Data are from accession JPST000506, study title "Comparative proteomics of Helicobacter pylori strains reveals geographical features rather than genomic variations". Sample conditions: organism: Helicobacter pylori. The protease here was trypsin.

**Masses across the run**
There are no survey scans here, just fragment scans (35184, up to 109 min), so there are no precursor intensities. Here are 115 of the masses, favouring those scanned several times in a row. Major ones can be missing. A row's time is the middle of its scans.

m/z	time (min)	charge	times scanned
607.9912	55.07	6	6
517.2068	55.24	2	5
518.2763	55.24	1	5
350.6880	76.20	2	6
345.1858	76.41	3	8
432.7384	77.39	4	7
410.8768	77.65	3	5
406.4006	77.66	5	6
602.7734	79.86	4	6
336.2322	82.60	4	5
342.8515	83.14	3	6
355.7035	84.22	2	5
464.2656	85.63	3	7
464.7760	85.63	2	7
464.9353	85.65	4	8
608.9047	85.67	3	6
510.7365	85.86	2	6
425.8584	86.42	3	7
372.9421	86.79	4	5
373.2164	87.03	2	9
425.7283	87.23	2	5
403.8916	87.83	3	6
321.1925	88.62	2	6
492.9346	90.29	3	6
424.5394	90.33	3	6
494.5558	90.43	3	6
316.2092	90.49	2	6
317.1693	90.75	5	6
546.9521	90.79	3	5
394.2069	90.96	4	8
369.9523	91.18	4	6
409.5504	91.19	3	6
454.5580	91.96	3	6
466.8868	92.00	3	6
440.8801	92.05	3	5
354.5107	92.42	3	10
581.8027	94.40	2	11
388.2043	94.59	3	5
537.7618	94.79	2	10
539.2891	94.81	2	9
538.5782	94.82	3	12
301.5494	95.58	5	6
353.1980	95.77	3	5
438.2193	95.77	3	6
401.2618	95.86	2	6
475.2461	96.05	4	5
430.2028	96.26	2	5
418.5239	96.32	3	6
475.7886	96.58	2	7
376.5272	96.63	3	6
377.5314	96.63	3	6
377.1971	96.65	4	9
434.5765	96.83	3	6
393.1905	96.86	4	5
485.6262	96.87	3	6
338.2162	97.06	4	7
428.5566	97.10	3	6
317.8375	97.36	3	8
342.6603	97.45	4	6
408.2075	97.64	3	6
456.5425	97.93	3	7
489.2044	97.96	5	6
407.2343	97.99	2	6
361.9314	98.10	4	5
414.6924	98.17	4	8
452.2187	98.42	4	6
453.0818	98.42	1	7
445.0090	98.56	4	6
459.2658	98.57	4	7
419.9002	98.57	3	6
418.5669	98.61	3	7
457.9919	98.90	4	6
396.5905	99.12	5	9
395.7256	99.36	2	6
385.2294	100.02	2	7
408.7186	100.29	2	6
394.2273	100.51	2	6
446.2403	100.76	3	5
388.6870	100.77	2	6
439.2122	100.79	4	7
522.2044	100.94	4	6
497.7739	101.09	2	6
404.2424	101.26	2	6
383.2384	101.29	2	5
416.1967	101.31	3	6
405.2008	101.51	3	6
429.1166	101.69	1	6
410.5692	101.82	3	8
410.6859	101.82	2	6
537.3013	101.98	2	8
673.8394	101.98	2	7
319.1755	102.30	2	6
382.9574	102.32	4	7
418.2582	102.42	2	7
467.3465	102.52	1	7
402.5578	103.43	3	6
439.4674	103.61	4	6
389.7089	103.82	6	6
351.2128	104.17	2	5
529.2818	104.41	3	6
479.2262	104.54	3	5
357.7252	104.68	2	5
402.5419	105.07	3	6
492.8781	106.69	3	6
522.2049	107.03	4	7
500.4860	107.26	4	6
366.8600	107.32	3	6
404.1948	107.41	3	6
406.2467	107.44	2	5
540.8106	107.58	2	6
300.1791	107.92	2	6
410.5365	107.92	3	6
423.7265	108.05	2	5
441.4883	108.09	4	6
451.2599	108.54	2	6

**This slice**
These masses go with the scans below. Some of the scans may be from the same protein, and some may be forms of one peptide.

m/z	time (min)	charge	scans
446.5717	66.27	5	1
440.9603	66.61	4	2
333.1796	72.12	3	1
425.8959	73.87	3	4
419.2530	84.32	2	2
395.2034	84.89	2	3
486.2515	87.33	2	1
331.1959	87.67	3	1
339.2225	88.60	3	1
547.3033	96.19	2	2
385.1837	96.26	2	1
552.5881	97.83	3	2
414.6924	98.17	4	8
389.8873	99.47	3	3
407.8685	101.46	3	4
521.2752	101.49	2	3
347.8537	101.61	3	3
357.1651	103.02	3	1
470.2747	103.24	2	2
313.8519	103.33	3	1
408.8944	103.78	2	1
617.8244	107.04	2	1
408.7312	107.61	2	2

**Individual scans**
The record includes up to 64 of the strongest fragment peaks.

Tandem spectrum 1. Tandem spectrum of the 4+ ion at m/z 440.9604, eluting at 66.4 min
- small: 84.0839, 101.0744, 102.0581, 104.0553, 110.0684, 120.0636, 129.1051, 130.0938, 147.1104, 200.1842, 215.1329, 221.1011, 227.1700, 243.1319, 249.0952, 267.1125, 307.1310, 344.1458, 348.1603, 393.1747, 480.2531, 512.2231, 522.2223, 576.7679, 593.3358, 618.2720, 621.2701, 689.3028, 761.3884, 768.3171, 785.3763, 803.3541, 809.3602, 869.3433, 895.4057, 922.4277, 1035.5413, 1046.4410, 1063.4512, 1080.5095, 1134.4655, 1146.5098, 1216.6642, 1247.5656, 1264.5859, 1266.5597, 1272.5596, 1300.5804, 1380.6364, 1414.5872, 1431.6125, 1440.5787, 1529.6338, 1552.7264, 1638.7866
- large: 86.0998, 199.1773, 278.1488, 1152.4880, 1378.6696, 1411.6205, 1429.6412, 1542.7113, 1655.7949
Shortlist: {"IIEH(cam)MNAHHVEDMK": "25%", "IIEHMNAHH(cam)VEDMK": "10%", "IIEHMNAH(cam)HVEDMK": "10%", "(cam)-IIEHMNAHHVEDMK": "10%"}
Too few site-determining ions to place the modification firmly.
From: Heme oxygenase HugZ (hugZ, O25087), if the peptide is right
Peak assignments for the first candidate: 86.0998 [a1]; 104.0553 [M immonium]; 110.0684 [H immonium]; 147.1104 [y1]; 199.1773 [a2]; 200.1842 [a2 M+1]; 227.1700 [b2]; 278.1488 [y2]; 344.1458 [int VED]; 393.1747 [y3]; 512.2231 [y12(3+)]; 522.2223 [y4]; 621.2701 [y5]; 895.4057 [y7]; 1063.4512 [y9-NH3]; 1080.5095 [y9]

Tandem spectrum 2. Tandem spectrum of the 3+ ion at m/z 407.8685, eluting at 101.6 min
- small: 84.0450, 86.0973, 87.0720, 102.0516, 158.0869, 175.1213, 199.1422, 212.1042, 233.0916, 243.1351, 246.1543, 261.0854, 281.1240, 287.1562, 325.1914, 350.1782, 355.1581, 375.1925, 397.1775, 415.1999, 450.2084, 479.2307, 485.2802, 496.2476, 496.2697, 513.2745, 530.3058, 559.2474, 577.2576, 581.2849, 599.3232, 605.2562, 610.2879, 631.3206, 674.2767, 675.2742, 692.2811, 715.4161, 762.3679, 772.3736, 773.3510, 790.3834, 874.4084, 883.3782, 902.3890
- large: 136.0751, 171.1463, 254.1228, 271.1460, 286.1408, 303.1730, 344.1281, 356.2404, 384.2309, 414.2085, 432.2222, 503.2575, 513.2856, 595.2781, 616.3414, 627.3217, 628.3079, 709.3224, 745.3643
Shortlist: {"NRIENYEQR": "99%"}
From: Aconitate hydratase B (acnB, P56418)
Peak assignments: 84.0450 [E-H2O immonium]; 86.0973 [L/I immonium]; 102.0516 [E immonium]; 136.0751 [b2(2+)]; 158.0869 [y1-NH3]; 175.1213 [y1]; 243.1351 [int IE]; 254.1228 [b2-NH3]; 271.1460 [b2]; 286.1408 [y2-NH3]; 303.1730 [y2]; 355.1581 [y5(2+)]; 356.2404 [a3]; 384.2309 [b3]; 414.2085 [y3-H2O]; 415.1999 [y3-NH3]; 432.2222 [y3]; 485.2802 [a4]; 496.2476 [b4-NH3]; 513.2745 [b4]; 577.2576 [y4-H2O]; 595.2781 [y4]; 599.3232 [a5]; 610.2879 [b5-NH3]; 627.3217 [b5]; 692.2811 [y5-NH3]; 709.3224 [y5]; 772.3736 [b6-H2O]; 773.3510 [b6-NH3]; 790.3834 [b6]; 902.3890 [b7-NH3]

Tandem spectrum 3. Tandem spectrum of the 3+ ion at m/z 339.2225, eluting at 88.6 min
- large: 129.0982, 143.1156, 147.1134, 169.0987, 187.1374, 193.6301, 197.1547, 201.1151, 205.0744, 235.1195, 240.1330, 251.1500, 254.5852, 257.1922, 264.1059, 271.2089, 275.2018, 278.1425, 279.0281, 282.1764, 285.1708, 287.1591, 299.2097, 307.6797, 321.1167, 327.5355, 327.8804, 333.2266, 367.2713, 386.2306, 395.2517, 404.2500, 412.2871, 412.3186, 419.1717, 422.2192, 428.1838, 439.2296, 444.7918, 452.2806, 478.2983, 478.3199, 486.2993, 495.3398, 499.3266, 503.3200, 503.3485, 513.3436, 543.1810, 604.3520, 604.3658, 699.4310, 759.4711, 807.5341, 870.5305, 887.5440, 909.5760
Shortlist: {"KGLLTVEKK": "99%"}
From: Aconitate hydratase B (acnB, P56418)
Peak assignments: 147.1134 [y1]; 169.0987 [b2-NH3]; 193.6301 [y3-H2O(2+)]; 257.1922 [y2-H2O]; 271.2089 [a3]; 275.2018 [y2]; 282.1764 [b3-NH3]; 299.2097 [b3]; 333.2266 [p-H2O(3+)]; 386.2306 [y3-H2O]; 395.2517 [b4-NH3]; 404.2500 [y3]; 412.2871 [b4]; 486.2993 [y4-NH3]; 495.3398 [b5-H2O]; 503.3200 [y4]; 513.3436 [b5]; 604.3658 [y5]; 699.4310 [y6-H2O]; 870.5305 [y8-NH3]; 887.5440 [y8]

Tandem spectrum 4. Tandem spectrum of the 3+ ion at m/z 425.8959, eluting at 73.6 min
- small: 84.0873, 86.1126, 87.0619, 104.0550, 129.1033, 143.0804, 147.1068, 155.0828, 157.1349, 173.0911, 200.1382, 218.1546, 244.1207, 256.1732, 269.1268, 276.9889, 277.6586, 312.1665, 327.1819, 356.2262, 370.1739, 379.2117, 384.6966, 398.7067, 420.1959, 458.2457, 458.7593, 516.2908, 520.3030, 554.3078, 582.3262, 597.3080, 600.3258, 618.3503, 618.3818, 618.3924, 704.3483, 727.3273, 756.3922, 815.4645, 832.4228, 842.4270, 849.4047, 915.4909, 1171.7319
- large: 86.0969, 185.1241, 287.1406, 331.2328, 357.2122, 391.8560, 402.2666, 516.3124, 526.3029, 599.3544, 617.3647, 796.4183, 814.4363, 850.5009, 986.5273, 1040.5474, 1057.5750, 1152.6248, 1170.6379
Shortlist: {"IAQMSQTNALAK": "99%"}
From: a variant or close relative of Aconitate hydratase B (acnB, P56418)
Peak assignments: 86.0969 [L/I immonium]; 104.0550 [M immonium]; 129.1033 [y1-H2O]; 157.1349 [a2]; 185.1241 [b2]; 200.1382 [y2-H2O]; 218.1546 [y2]; 331.2328 [y3]; 402.2666 [y4]; 516.3124 [y5]; 599.3544 [y6-H2O]; 600.3258 [y6-NH3]; 617.3647 [y6]; 814.4363 [y8-H2O]; 832.4228 [y8]; 1040.5474 [b10-H2O]

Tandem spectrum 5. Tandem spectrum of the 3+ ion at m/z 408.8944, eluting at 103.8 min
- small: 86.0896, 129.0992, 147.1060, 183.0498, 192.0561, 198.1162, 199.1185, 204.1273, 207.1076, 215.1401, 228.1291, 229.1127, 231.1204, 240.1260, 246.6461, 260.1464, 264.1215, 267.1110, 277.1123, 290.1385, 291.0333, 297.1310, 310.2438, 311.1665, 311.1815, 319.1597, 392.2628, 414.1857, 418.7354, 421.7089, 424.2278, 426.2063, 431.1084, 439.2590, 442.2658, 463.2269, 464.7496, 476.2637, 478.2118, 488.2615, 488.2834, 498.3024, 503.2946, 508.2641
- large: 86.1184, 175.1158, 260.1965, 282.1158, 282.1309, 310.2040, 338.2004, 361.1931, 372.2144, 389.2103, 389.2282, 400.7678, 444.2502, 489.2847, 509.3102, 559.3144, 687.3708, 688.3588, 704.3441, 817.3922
Shortlist: {"KH(cam)TIEAVVDR": "60%", "(cam)-KHTIEAVVDR": "10%", "K(cam)HTIEAVVDR": "5%"}
Too few site-determining ions to place the modification firmly.
From: UvrABC system protein A (uvrA, P56474), if the peptide is right
Peak assignments for the first candidate: 175.1158 [y1]; 260.1464 [b4-H2O(2+)]; 290.1385 [y2]; 389.2103 [y3]; 418.7354 [b7(2+)]; 424.2278 [b3]; 488.2834 [y4]; 559.3144 [y5]; 688.3588 [y6]

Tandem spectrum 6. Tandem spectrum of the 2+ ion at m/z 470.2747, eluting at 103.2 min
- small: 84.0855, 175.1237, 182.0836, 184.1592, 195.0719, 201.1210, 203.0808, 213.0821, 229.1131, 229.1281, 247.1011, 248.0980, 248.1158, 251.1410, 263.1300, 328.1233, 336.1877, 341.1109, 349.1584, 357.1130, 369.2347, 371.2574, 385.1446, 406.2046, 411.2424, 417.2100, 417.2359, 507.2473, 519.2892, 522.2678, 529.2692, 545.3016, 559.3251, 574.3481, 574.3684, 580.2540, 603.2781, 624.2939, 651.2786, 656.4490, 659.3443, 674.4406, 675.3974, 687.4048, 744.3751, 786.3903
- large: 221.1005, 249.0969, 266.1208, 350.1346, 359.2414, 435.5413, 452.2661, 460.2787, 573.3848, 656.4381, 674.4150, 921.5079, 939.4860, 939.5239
Shortlist: {"QHTITLAR": "99%"}
From: DNA processing protein DprA (AA973_01635, A0A1A9H7C1)
Peak assignments: 175.1237 [y1]; 229.1281 [y2-NH3]; 248.1158 [b2-H2O]; 249.0969 [b2-NH3]; 266.1208 [b2]; 349.1584 [b3-H2O]; 350.1346 [b3-NH3]; 359.2414 [y3]; 460.2787 [y4]; 573.3848 [y5]; 674.4150 [y6]; 939.5239 [p]

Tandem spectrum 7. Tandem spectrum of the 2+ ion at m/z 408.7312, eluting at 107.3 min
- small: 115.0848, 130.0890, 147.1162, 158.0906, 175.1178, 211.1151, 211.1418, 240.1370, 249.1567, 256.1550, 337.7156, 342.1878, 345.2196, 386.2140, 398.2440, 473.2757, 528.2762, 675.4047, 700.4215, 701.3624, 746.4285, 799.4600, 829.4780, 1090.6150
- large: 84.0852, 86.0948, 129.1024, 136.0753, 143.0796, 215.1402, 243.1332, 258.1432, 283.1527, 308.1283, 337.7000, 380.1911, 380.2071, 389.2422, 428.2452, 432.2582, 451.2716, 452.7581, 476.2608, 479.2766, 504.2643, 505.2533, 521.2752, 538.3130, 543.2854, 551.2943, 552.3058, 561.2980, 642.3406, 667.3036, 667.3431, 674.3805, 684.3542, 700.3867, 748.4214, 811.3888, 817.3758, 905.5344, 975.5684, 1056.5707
Shortlist: {"AALESAVR": "99%"}
From: Enoyl-[acyl-carrier-protein] reductase [NADH] FabI (fabI, O24990)
Peak assignments: 86.0948 [L/I immonium]; 115.0848 [a2]; 143.0796 [b2]; 158.0906 [y1-NH3]; 175.1178 [y1]; 240.1370 [int SAV-H2O]; 258.1432 [int SAV]; 337.7000 [y6(2+)]; 345.2196 [y3]; 432.2582 [y4]; 543.2854 [b6]; 561.2980 [y5]; 642.3406 [b7]; 674.3805 [y6]

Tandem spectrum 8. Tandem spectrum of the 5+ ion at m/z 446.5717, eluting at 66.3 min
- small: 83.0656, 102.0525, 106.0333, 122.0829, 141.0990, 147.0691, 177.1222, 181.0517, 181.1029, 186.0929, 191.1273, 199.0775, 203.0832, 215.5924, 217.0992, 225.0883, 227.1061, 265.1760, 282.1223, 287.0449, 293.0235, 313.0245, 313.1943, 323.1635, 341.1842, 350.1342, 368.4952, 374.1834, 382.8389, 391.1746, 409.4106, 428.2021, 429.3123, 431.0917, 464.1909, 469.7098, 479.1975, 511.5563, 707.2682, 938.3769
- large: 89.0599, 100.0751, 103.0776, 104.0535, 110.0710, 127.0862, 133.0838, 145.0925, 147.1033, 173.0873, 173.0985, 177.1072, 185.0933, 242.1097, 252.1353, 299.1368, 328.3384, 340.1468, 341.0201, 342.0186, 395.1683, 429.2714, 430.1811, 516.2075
Shortlist: unidentified

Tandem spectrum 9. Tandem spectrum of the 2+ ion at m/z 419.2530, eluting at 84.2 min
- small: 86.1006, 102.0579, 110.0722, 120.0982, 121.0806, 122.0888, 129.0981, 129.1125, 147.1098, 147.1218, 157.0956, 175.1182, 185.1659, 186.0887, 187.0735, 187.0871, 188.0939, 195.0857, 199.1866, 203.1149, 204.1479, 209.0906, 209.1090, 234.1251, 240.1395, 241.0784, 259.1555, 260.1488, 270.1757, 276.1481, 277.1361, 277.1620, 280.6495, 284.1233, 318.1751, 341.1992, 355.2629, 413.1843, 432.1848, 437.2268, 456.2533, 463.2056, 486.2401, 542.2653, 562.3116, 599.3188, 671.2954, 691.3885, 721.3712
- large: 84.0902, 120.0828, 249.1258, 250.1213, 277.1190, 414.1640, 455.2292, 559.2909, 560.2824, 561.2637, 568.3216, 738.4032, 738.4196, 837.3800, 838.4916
Shortlist: {"VGILHGNK": "99%"}
From: Tryptophan synthase beta chain (trpB, P56142)
Peak assignments: 110.0722 [H immonium]; 129.0981 [a2]; 147.1098 [y1]; 157.0956 [b2]; 270.1757 [b3]; 276.1481 [y5-NH3(2+)]; 318.1751 [y3]; 341.1992 [y6(2+)]; 437.2268 [y4-H2O]; 455.2292 [y4]; 568.3216 [y5]; 691.3885 [b7]; 721.3712 [y7-NH3]; 738.4196 [y7]

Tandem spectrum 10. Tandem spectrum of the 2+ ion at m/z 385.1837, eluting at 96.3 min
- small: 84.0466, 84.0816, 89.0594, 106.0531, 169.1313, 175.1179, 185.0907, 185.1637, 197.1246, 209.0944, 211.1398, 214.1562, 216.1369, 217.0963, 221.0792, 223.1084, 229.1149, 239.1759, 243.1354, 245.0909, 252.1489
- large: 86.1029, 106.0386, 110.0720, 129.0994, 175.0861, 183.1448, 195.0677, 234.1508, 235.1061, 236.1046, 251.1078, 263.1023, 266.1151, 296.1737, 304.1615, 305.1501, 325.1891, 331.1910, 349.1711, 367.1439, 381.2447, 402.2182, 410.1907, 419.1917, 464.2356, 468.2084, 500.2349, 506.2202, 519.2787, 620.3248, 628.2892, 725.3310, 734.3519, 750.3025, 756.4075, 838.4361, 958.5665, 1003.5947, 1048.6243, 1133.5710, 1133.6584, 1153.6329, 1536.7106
Shortlist: none found

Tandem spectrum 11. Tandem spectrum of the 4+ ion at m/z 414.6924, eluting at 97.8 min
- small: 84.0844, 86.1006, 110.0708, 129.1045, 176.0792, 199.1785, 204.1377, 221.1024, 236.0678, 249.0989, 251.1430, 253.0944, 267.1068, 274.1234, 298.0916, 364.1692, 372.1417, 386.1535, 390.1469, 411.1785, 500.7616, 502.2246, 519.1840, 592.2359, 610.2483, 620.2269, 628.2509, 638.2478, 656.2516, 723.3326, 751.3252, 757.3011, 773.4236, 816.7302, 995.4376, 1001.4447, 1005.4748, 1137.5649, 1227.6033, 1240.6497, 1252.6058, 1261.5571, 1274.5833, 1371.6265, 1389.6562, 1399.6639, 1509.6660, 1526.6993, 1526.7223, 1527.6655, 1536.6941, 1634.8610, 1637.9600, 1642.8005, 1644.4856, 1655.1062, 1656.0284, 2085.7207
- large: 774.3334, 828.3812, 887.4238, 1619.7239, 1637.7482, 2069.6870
Shortlist: {"EHHDHIIC(cam)LHC(cam)GK": "99%"}
From: Ferric uptake regulation protein (fur, Q9ZM26)
Peak assignments: 110.0708 [H immonium]; 129.1045 [y1-H2O]; 204.1377 [y2]; 249.0989 [b2-H2O]; 267.1068 [b2]; 364.1692 [y3]; 386.1535 [b3-H2O]; 390.1469 [int HHD]; 411.1785 [int C(cam)LH]; 500.7616 [y8(2+)]; 519.1840 [b4]; 628.2509 [a5]; 638.2478 [b5-H2O]; 656.2516 [b5]; 751.3252 [b6-H2O]; 757.3011 [y6-NH3]; 774.3334 [y6]; 828.3812 [p(2+)]; 887.4238 [y7]; 1137.5649 [y9]; 1252.6058 [y10]; 1274.5833 [b10-H2O]; 1371.6265 [y11-H2O]; 1389.6562 [y11]; 1509.6660 [b12]; 1526.6993 [y12]

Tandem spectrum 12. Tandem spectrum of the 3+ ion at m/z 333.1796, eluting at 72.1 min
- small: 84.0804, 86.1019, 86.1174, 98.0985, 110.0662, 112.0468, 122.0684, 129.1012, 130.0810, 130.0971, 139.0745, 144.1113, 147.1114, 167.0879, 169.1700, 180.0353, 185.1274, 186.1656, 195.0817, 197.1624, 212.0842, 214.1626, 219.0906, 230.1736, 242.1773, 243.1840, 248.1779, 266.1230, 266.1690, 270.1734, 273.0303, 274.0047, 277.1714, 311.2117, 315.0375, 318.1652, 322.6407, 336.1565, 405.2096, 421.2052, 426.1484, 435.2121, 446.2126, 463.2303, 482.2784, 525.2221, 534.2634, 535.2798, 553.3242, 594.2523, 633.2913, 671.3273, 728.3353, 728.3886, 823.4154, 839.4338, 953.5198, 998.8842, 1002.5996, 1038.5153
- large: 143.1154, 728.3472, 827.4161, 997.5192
Shortlist: {"(cam)-IVGHAC(cam)GVK": "75%"}
From: Aconitate hydratase B (acnB, P56418), if the peptide is right
Peak assignments: 84.0804 [K-NH3 immonium]; 129.1012 [y1-H2O]; 130.0810 [y1-NH3]; 143.1154 [a1]; 147.1114 [y1]; 242.1773 [a2]; 266.1230 [int GHA]; 270.1734 [b2]; 336.1565 [y6(2+)]; 426.1484 [int GHAC(cam)]; 446.2126 [y4-NH3]; 463.2303 [y4]; 534.2634 [y5]; 535.2798 [b5]; 671.3273 [y6]; 728.3472 [y7]; 827.4161 [y8]; 997.5192 [p]

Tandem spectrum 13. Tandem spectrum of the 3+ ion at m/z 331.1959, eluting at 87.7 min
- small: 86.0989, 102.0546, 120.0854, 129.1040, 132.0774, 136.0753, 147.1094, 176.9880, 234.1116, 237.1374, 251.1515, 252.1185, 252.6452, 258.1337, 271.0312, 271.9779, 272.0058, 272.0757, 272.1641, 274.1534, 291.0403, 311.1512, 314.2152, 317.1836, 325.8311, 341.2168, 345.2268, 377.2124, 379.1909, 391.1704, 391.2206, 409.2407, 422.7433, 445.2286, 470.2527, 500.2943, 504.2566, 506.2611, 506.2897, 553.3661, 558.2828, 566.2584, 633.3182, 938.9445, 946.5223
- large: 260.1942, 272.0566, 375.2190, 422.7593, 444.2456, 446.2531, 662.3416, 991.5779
Shortlist: {"FYKH(cam)VLK": "65%", "FYK(cam)HVLK": "5%"}
Too few site-determining ions to place the modification firmly.
From: Sodium:calcium antiporter (RGC53_02215, A0AAW8XC22), if the peptide is right
Peak assignments for the first candidate: 86.0989 [L/I immonium]; 120.0854 [a1]; 129.1040 [y1-H2O]; 136.0753 [Y immonium]; 147.1094 [y1]; 260.1942 [y2]; 311.1512 [b2]; 341.2168 [y5(2+)]; 422.7593 [y6(2+)]; 553.3661 [y4]; 633.3182 [b4]; 991.5779 [p]

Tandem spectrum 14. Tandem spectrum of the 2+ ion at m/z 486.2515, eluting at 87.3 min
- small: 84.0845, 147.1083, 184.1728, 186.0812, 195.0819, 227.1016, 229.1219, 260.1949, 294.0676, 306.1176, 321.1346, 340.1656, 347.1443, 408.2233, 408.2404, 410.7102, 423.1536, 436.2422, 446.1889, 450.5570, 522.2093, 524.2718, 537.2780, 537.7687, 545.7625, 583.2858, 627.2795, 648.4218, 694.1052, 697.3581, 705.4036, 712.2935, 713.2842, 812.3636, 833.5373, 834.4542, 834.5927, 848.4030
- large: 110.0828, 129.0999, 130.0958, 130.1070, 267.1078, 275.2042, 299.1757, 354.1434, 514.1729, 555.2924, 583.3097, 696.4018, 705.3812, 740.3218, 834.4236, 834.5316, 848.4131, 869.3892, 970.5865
Shortlist: {"HESC(cam)VVLK": "90%"}
From: a variant or close relative of Fibronectin-binding domain-containing protein (HGK51_07470, A0ABD7CF26)
Peak assignments: 129.0999 [y1-H2O]; 147.1083 [y1]; 260.1949 [y2]; 267.1078 [b2]; 354.1434 [b3]; 514.1729 [b4]; 705.4036 [y6]; 712.2935 [b6]; 834.4542 [y7]

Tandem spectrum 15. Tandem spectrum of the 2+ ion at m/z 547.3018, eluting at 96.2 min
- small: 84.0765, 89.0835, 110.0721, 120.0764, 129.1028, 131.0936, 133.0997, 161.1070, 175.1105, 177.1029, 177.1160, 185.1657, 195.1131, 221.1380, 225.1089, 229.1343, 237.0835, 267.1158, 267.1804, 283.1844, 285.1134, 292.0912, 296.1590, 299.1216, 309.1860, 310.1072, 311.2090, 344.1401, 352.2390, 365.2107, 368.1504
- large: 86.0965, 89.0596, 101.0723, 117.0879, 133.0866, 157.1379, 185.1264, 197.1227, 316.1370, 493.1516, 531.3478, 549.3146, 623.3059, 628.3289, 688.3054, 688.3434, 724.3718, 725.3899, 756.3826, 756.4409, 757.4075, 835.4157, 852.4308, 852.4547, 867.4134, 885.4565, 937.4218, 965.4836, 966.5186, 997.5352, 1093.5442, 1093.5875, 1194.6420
Shortlist: {"KLQTTPSYR": "90%"}
From: Lytic transglycosylase domain-containing protein (HG562_03680, A0AAE7P6R8)
Peak assignments: 86.0965 [L/I immonium]; 101.0723 [Q immonium]; 352.2390 [b3-H2O]; 623.3059 [y5]; 724.3718 [y6]; 756.4409 [b7]; 835.4157 [y7-NH3]; 852.4308 [y7]; 965.4836 [y8]

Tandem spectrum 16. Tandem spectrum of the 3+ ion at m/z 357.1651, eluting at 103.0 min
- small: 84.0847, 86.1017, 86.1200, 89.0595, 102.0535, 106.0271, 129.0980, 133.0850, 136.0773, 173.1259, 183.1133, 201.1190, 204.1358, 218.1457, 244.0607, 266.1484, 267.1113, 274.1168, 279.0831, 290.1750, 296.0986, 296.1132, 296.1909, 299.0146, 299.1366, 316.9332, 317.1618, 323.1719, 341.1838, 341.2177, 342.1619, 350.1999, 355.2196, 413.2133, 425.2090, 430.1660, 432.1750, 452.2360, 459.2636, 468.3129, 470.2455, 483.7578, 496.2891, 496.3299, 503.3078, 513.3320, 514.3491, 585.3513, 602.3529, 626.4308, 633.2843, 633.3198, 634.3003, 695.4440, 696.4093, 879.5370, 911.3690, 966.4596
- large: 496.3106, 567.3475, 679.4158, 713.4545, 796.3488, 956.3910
Shortlist: {"IC(cam)YYEH(cam)K": "25%", "IC(cam)YYEHK(cam)": "10%"}
Too few site-determining ions to place the modification firmly.
From: Sodium:calcium antiporter (RGC53_02215, A0AAW8XC22), if the peptide is right
Peak assignments for the first candidate: 102.0535 [E immonium]; 129.0980 [y1-H2O]; 136.0773 [Y immonium]; 274.1168 [b2]; 317.1618 [y4(2+)]; 323.1719 [y2-H2O]; 341.1838 [y2]; 452.2360 [y3-H2O]; 470.2455 [y3]; 633.2843 [y4]; 796.3488 [y5]; 956.3910 [y6]

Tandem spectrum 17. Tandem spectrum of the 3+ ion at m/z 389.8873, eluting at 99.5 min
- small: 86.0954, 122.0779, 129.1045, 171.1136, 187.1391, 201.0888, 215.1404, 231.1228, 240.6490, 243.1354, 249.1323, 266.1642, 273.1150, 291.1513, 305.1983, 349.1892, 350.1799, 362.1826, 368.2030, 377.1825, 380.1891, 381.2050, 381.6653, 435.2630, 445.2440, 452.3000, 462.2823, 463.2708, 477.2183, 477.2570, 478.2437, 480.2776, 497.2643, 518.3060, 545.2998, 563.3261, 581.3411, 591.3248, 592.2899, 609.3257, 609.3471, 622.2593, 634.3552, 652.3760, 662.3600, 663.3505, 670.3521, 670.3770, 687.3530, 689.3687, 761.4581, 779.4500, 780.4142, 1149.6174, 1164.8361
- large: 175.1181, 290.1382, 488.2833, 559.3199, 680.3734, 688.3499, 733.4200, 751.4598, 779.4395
Shortlist: {"KHTIEAVVDR": "99%"}
From: UvrABC system protein A (uvrA, P56474)
Peak assignments: 86.0954 [L/I immonium]; 171.1136 [int AV]; 175.1181 [y1]; 187.1391 [int TI-CO]; 201.0888 [int EA]; 215.1404 [int TI]; 240.6490 [b4(2+)]; 243.1354 [int IE]; 249.1323 [b2-NH3]; 266.1642 [b2]; 273.1150 [y2-NH3]; 290.1382 [y2]; 349.1892 [b3-H2O]; 350.1799 [b3-NH3]; 381.2050 [b7-H2O(2+)]; 452.3000 [a4]; 462.2823 [b4-H2O]; 463.2708 [b4-NH3]; 480.2776 [b4]; 488.2833 [y4]; 497.2643 [b9(2+)]; 559.3199 [y5]; 581.3411 [a5]; 591.3248 [b5-H2O]; 592.2899 [b5-NH3]; 609.3257 [b5]; 652.3760 [a6]; 662.3600 [b6-H2O]; 663.3505 [b6-NH3]; 670.3521 [y6-H2O]; 680.3734 [b6]; 688.3499 [y6]; 761.4581 [b7-H2O]; 779.4395 [b7]

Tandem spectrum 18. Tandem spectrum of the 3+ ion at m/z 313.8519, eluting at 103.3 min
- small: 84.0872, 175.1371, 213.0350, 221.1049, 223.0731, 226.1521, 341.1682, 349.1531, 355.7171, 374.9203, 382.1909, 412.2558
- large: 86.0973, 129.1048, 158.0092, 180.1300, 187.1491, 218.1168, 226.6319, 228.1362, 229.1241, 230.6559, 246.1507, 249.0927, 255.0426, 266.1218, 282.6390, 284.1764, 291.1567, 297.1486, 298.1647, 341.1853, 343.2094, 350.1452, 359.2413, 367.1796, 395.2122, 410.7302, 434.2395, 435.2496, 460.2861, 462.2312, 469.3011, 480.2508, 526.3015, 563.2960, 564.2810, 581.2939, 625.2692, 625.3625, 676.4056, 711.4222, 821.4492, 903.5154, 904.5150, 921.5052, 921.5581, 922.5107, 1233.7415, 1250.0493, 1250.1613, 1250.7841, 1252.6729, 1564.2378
The same neutral mass as scan 6, in a different charge state and at about the same time. Shared peaks include scan 6's b2, y3 and y4.
Shortlist: {"QHTITLAR": "99%"}
From: DNA processing protein DprA (AA973_01635, A0A1A9H7C1)
Peak assignments: 86.0973 [L/I immonium]; 180.1300 [y3(2+)]; 229.1241 [y2-NH3]; 230.6559 [y4(2+)]; 246.1507 [y2]; 249.0927 [b2-NH3]; 266.1218 [b2]; 282.6390 [b5-NH3(2+)]; 291.1567 [b5(2+)]; 349.1531 [b3-H2O]; 350.1452 [b3-NH3]; 359.2413 [y3]; 367.1796 [b3]; 460.2861 [y4]; 462.2312 [b4-H2O]; 480.2508 [b4]; 563.2960 [b5-H2O]; 564.2810 [b5-NH3]; 581.2939 [b5]

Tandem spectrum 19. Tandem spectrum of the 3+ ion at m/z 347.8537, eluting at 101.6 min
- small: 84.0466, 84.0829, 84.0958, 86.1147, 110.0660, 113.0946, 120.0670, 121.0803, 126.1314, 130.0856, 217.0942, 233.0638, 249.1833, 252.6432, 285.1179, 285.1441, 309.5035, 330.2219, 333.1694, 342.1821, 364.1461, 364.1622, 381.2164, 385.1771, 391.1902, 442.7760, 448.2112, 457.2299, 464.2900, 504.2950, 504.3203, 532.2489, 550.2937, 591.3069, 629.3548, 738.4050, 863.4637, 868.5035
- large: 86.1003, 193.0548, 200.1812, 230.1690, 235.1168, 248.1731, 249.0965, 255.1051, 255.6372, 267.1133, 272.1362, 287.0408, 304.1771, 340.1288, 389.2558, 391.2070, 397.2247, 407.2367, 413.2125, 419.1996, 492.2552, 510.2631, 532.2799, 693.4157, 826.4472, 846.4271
Shortlist: {"DRFLPHEK": "99%"}
From: Guanosine polyphosphate pyrophosphohydrolase (BIZ48_00800, A0A1Q9JB85)
Peak assignments: 84.0466 [E-H2O immonium]; 84.0829 [K-NH3 immonium]; 130.0856 [y1-NH3]; 255.1051 [b2-NH3]; 255.6372 [y4(2+)]; 272.1362 [b2]; 342.1821 [p-NH3(3+)]; 364.1622 [int PHE]; 391.2070 [a3]; 413.2125 [y3]; 419.1996 [b3]; 448.2112 [b7(2+)]; 492.2552 [y4-H2O]; 504.2950 [a4]; 510.2631 [y4]; 532.2799 [b4]; 629.3548 [b5]

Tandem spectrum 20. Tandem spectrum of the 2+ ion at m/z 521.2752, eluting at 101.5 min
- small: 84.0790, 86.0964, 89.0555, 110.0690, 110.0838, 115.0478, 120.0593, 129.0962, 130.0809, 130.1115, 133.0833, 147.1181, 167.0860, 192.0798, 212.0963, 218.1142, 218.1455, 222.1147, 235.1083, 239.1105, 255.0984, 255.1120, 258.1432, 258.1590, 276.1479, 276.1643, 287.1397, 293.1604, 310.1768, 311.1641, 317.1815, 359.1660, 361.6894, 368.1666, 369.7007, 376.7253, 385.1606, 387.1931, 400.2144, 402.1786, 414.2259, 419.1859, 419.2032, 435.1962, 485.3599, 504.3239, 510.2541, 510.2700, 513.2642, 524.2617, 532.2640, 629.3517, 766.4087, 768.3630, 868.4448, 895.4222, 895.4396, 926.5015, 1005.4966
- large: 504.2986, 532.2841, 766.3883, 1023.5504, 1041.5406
The same neutral mass as scan 19, at another charge and at about the same time. The peaks in common include scan 19's b3, b4, b5 and y4.
Shortlist: {"DRFLPHEK": "99%"}
From: Guanosine polyphosphate pyrophosphohydrolase (BIZ48_00800, A0A1Q9JB85)
Peak assignments: 84.0790 [K-NH3 immonium]; 86.0964 [L/I immonium]; 110.0690 [H immonium]; 147.1181 [y1]; 255.1120 [b2-NH3]; 258.1432 [y2-H2O]; 276.1479 [y2]; 402.1786 [b3-NH3]; 419.2032 [b3]; 504.2986 [a4]; 510.2700 [y4]; 532.2841 [b4]; 629.3517 [b5]; 766.4087 [b6]; 895.4396 [b7]; 926.5015 [y7]; 1041.5406 [p]

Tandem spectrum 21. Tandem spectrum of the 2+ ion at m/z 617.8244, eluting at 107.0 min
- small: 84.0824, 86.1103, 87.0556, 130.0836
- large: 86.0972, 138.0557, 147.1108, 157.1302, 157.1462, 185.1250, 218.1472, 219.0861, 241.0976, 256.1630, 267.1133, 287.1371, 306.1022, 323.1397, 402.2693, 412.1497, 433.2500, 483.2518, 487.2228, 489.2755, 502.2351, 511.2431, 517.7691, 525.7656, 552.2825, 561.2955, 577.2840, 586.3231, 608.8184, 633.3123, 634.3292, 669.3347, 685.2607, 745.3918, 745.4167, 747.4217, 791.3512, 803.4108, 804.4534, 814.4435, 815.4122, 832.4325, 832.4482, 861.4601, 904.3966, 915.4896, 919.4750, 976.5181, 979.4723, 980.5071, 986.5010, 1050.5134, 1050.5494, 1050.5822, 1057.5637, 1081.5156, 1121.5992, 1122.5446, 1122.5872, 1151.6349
Shortlist: {"IASMSQTNALAK": "99%"}
From: a variant or close relative of Aconitate hydratase B (acnB, P56418)
Peak assignments: 84.0824 [K-NH3 immonium]; 86.0972 [L/I immonium]; 87.0556 [N immonium]; 130.0836 [y1-NH3]; 147.1108 [y1]; 157.1302 [a2]; 185.1250 [b2]; 218.1472 [y2]; 256.1630 [int ALA]; 287.1371 [int TNA]; 402.2693 [y4]; 525.7656 [y10(2+)]; 552.2825 [y11-H2O(2+)]; 561.2955 [y11(2+)]; 608.8184 [p-H2O(2+)]; 745.4167 [y7]; 814.4435 [y8-H2O]; 815.4122 [y8-NH3]; 832.4482 [y8]; 904.3966 [b9]; 1050.5134 [y10]; 1121.5992 [y11]; 1122.5872 [y11 M+1]

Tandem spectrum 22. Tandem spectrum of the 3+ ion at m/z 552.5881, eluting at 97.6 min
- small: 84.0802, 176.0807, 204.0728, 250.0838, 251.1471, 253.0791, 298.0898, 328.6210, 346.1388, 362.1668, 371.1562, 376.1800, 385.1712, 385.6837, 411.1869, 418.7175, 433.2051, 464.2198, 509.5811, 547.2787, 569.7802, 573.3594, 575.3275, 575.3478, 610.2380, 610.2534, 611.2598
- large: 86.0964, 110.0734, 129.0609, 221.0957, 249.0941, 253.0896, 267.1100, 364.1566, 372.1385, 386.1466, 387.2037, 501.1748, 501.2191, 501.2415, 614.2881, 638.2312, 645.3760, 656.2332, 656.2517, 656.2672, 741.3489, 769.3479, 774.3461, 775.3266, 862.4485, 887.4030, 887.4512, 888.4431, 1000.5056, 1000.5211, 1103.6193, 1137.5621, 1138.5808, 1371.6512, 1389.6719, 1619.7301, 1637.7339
The same neutral mass as scan 11, in a different charge state and at about the same time. The peaks in common include that scan's b2, b5, y6, y9 and y11.
Shortlist: {"EHHDHIIC(cam)LHC(cam)GK": "99%"}
From: Ferric uptake regulation protein (fur, Q9ZM26)
Peak assignments: 84.0802 [K-NH3 immonium]; 86.0964 [L/I immonium]; 110.0734 [H immonium]; 249.0941 [b2-H2O]; 251.1471 [int HI]; 253.0896 [int HD]; 267.1100 [b2]; 328.6210 [b5(2+)]; 364.1566 [y3]; 376.1800 [a3]; 385.1712 [b6(2+)]; 386.1466 [b3-H2O]; 387.2037 [int IIC(cam)]; 501.1748 [b4-H2O]; 501.2191 [y4]; 509.5811 [y12(3+)]; 614.2881 [y5]; 638.2312 [b5-H2O]; 656.2517 [b5]; 741.3489 [a6]; 769.3479 [b6]; 774.3461 [y6]; 887.4030 [y7]; 1000.5056 [y8]; 1137.5621 [y9]; 1138.5808 [y9 M+1]; 1371.6512 [y11-H2O]; 1389.6719 [y11]

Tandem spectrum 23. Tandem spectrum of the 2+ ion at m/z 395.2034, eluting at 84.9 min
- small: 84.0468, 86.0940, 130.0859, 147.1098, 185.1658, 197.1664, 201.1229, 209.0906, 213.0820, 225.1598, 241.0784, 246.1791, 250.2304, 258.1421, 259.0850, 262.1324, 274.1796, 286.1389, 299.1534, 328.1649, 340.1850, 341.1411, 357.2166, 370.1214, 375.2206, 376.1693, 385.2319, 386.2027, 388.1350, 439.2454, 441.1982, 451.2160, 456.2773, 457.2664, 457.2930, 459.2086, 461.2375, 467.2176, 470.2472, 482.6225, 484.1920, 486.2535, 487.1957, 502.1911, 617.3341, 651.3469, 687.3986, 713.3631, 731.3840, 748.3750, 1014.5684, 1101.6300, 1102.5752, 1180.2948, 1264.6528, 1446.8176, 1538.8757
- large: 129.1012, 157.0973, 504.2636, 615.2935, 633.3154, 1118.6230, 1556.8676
Shortlist: {"GVEEEVK": "99%"}
From: Heme oxygenase HugZ (hugZ, O25087)
Peak assignments: 84.0468 [E-H2O immonium]; 129.1012 [a2]; 130.0859 [y1-NH3]; 147.1098 [y1]; 157.0973 [b2]; 246.1791 [y2]; 258.1421 [a3]; 286.1389 [b3]; 357.2166 [y3-H2O]; 370.1214 [int EEE-H2O]; 375.2206 [y3]; 386.2027 [p-H2O(2+)]; 388.1350 [int EEE]; 486.2535 [y4-H2O]; 487.1957 [int VEEE]; 504.2636 [y4]; 615.2935 [y5-H2O]; 633.3154 [y5]

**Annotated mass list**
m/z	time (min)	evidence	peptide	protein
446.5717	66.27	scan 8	no label	-
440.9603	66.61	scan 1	IIEH(cam)MNAHHVEDMK (only a guess)	hugZ, if the peptide is right
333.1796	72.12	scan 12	(cam)-IVGHAC(cam)GVK (uncertain)	acnB, if the peptide is right
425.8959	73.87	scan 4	IAQMSQTNALAK	a variant or close relative of acnB
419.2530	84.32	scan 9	VGILHGNK	trpB
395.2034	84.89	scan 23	GVEEEVK	hugZ
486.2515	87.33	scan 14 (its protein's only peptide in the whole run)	HESC(cam)VVLK	a variant or close relative of Fibronectin-binding domain-containing protein (A0ABD7CF26) (rests on one peptide)
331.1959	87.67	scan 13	FYKH(cam)VLK (uncertain)	Sodium:calcium antiporter (A0AAW8XC22), if the peptide is right
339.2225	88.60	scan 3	KGLLTVEKK	acnB
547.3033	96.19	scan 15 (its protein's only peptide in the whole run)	KLQTTPSYR	Lytic transglycosylase domain-containing protein (A0AAE7P6R8) (rests on one peptide)
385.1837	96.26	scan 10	no label	-
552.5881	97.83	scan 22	EHHDHIIC(cam)LHC(cam)GK	fur
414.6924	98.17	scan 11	EHHDHIIC(cam)LHC(cam)GK	fur
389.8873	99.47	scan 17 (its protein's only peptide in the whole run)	KHTIEAVVDR	uvrA (rests on one peptide)
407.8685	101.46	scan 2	NRIENYEQR	acnB
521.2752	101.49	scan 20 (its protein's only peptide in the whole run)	DRFLPHEK	Guanosine polyphosphate pyrophosphohydrolase (A0A1Q9JB85) (rests on one peptide)
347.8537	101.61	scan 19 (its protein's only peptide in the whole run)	DRFLPHEK	Guanosine polyphosphate pyrophosphohydrolase (A0A1Q9JB85) (rests on one peptide)
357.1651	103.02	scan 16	IC(cam)YYEH(cam)K (only a guess)	Sodium:calcium antiporter (A0AAW8XC22), if the peptide is right
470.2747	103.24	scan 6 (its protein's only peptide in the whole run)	QHTITLAR	DNA processing protein DprA (A0A1A9H7C1) (rests on one peptide)
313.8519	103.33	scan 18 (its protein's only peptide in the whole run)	QHTITLAR	DNA processing protein DprA (A0A1A9H7C1) (rests on one peptide)
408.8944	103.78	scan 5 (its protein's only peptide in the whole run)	KH(cam)TIEAVVDR (uncertain)	uvrA, if the peptide is right (rests on one peptide)
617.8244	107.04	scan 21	IASMSQTNALAK	a variant or close relative of acnB
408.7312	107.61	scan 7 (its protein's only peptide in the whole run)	AALESAVR	fabI (rests on one peptide)

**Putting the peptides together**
- Scans 2, 3, 4 and 21: 4 peptides of Aconitate hydratase B (acnB, P56418) or of its close relatives. Scan 12 may belong here too.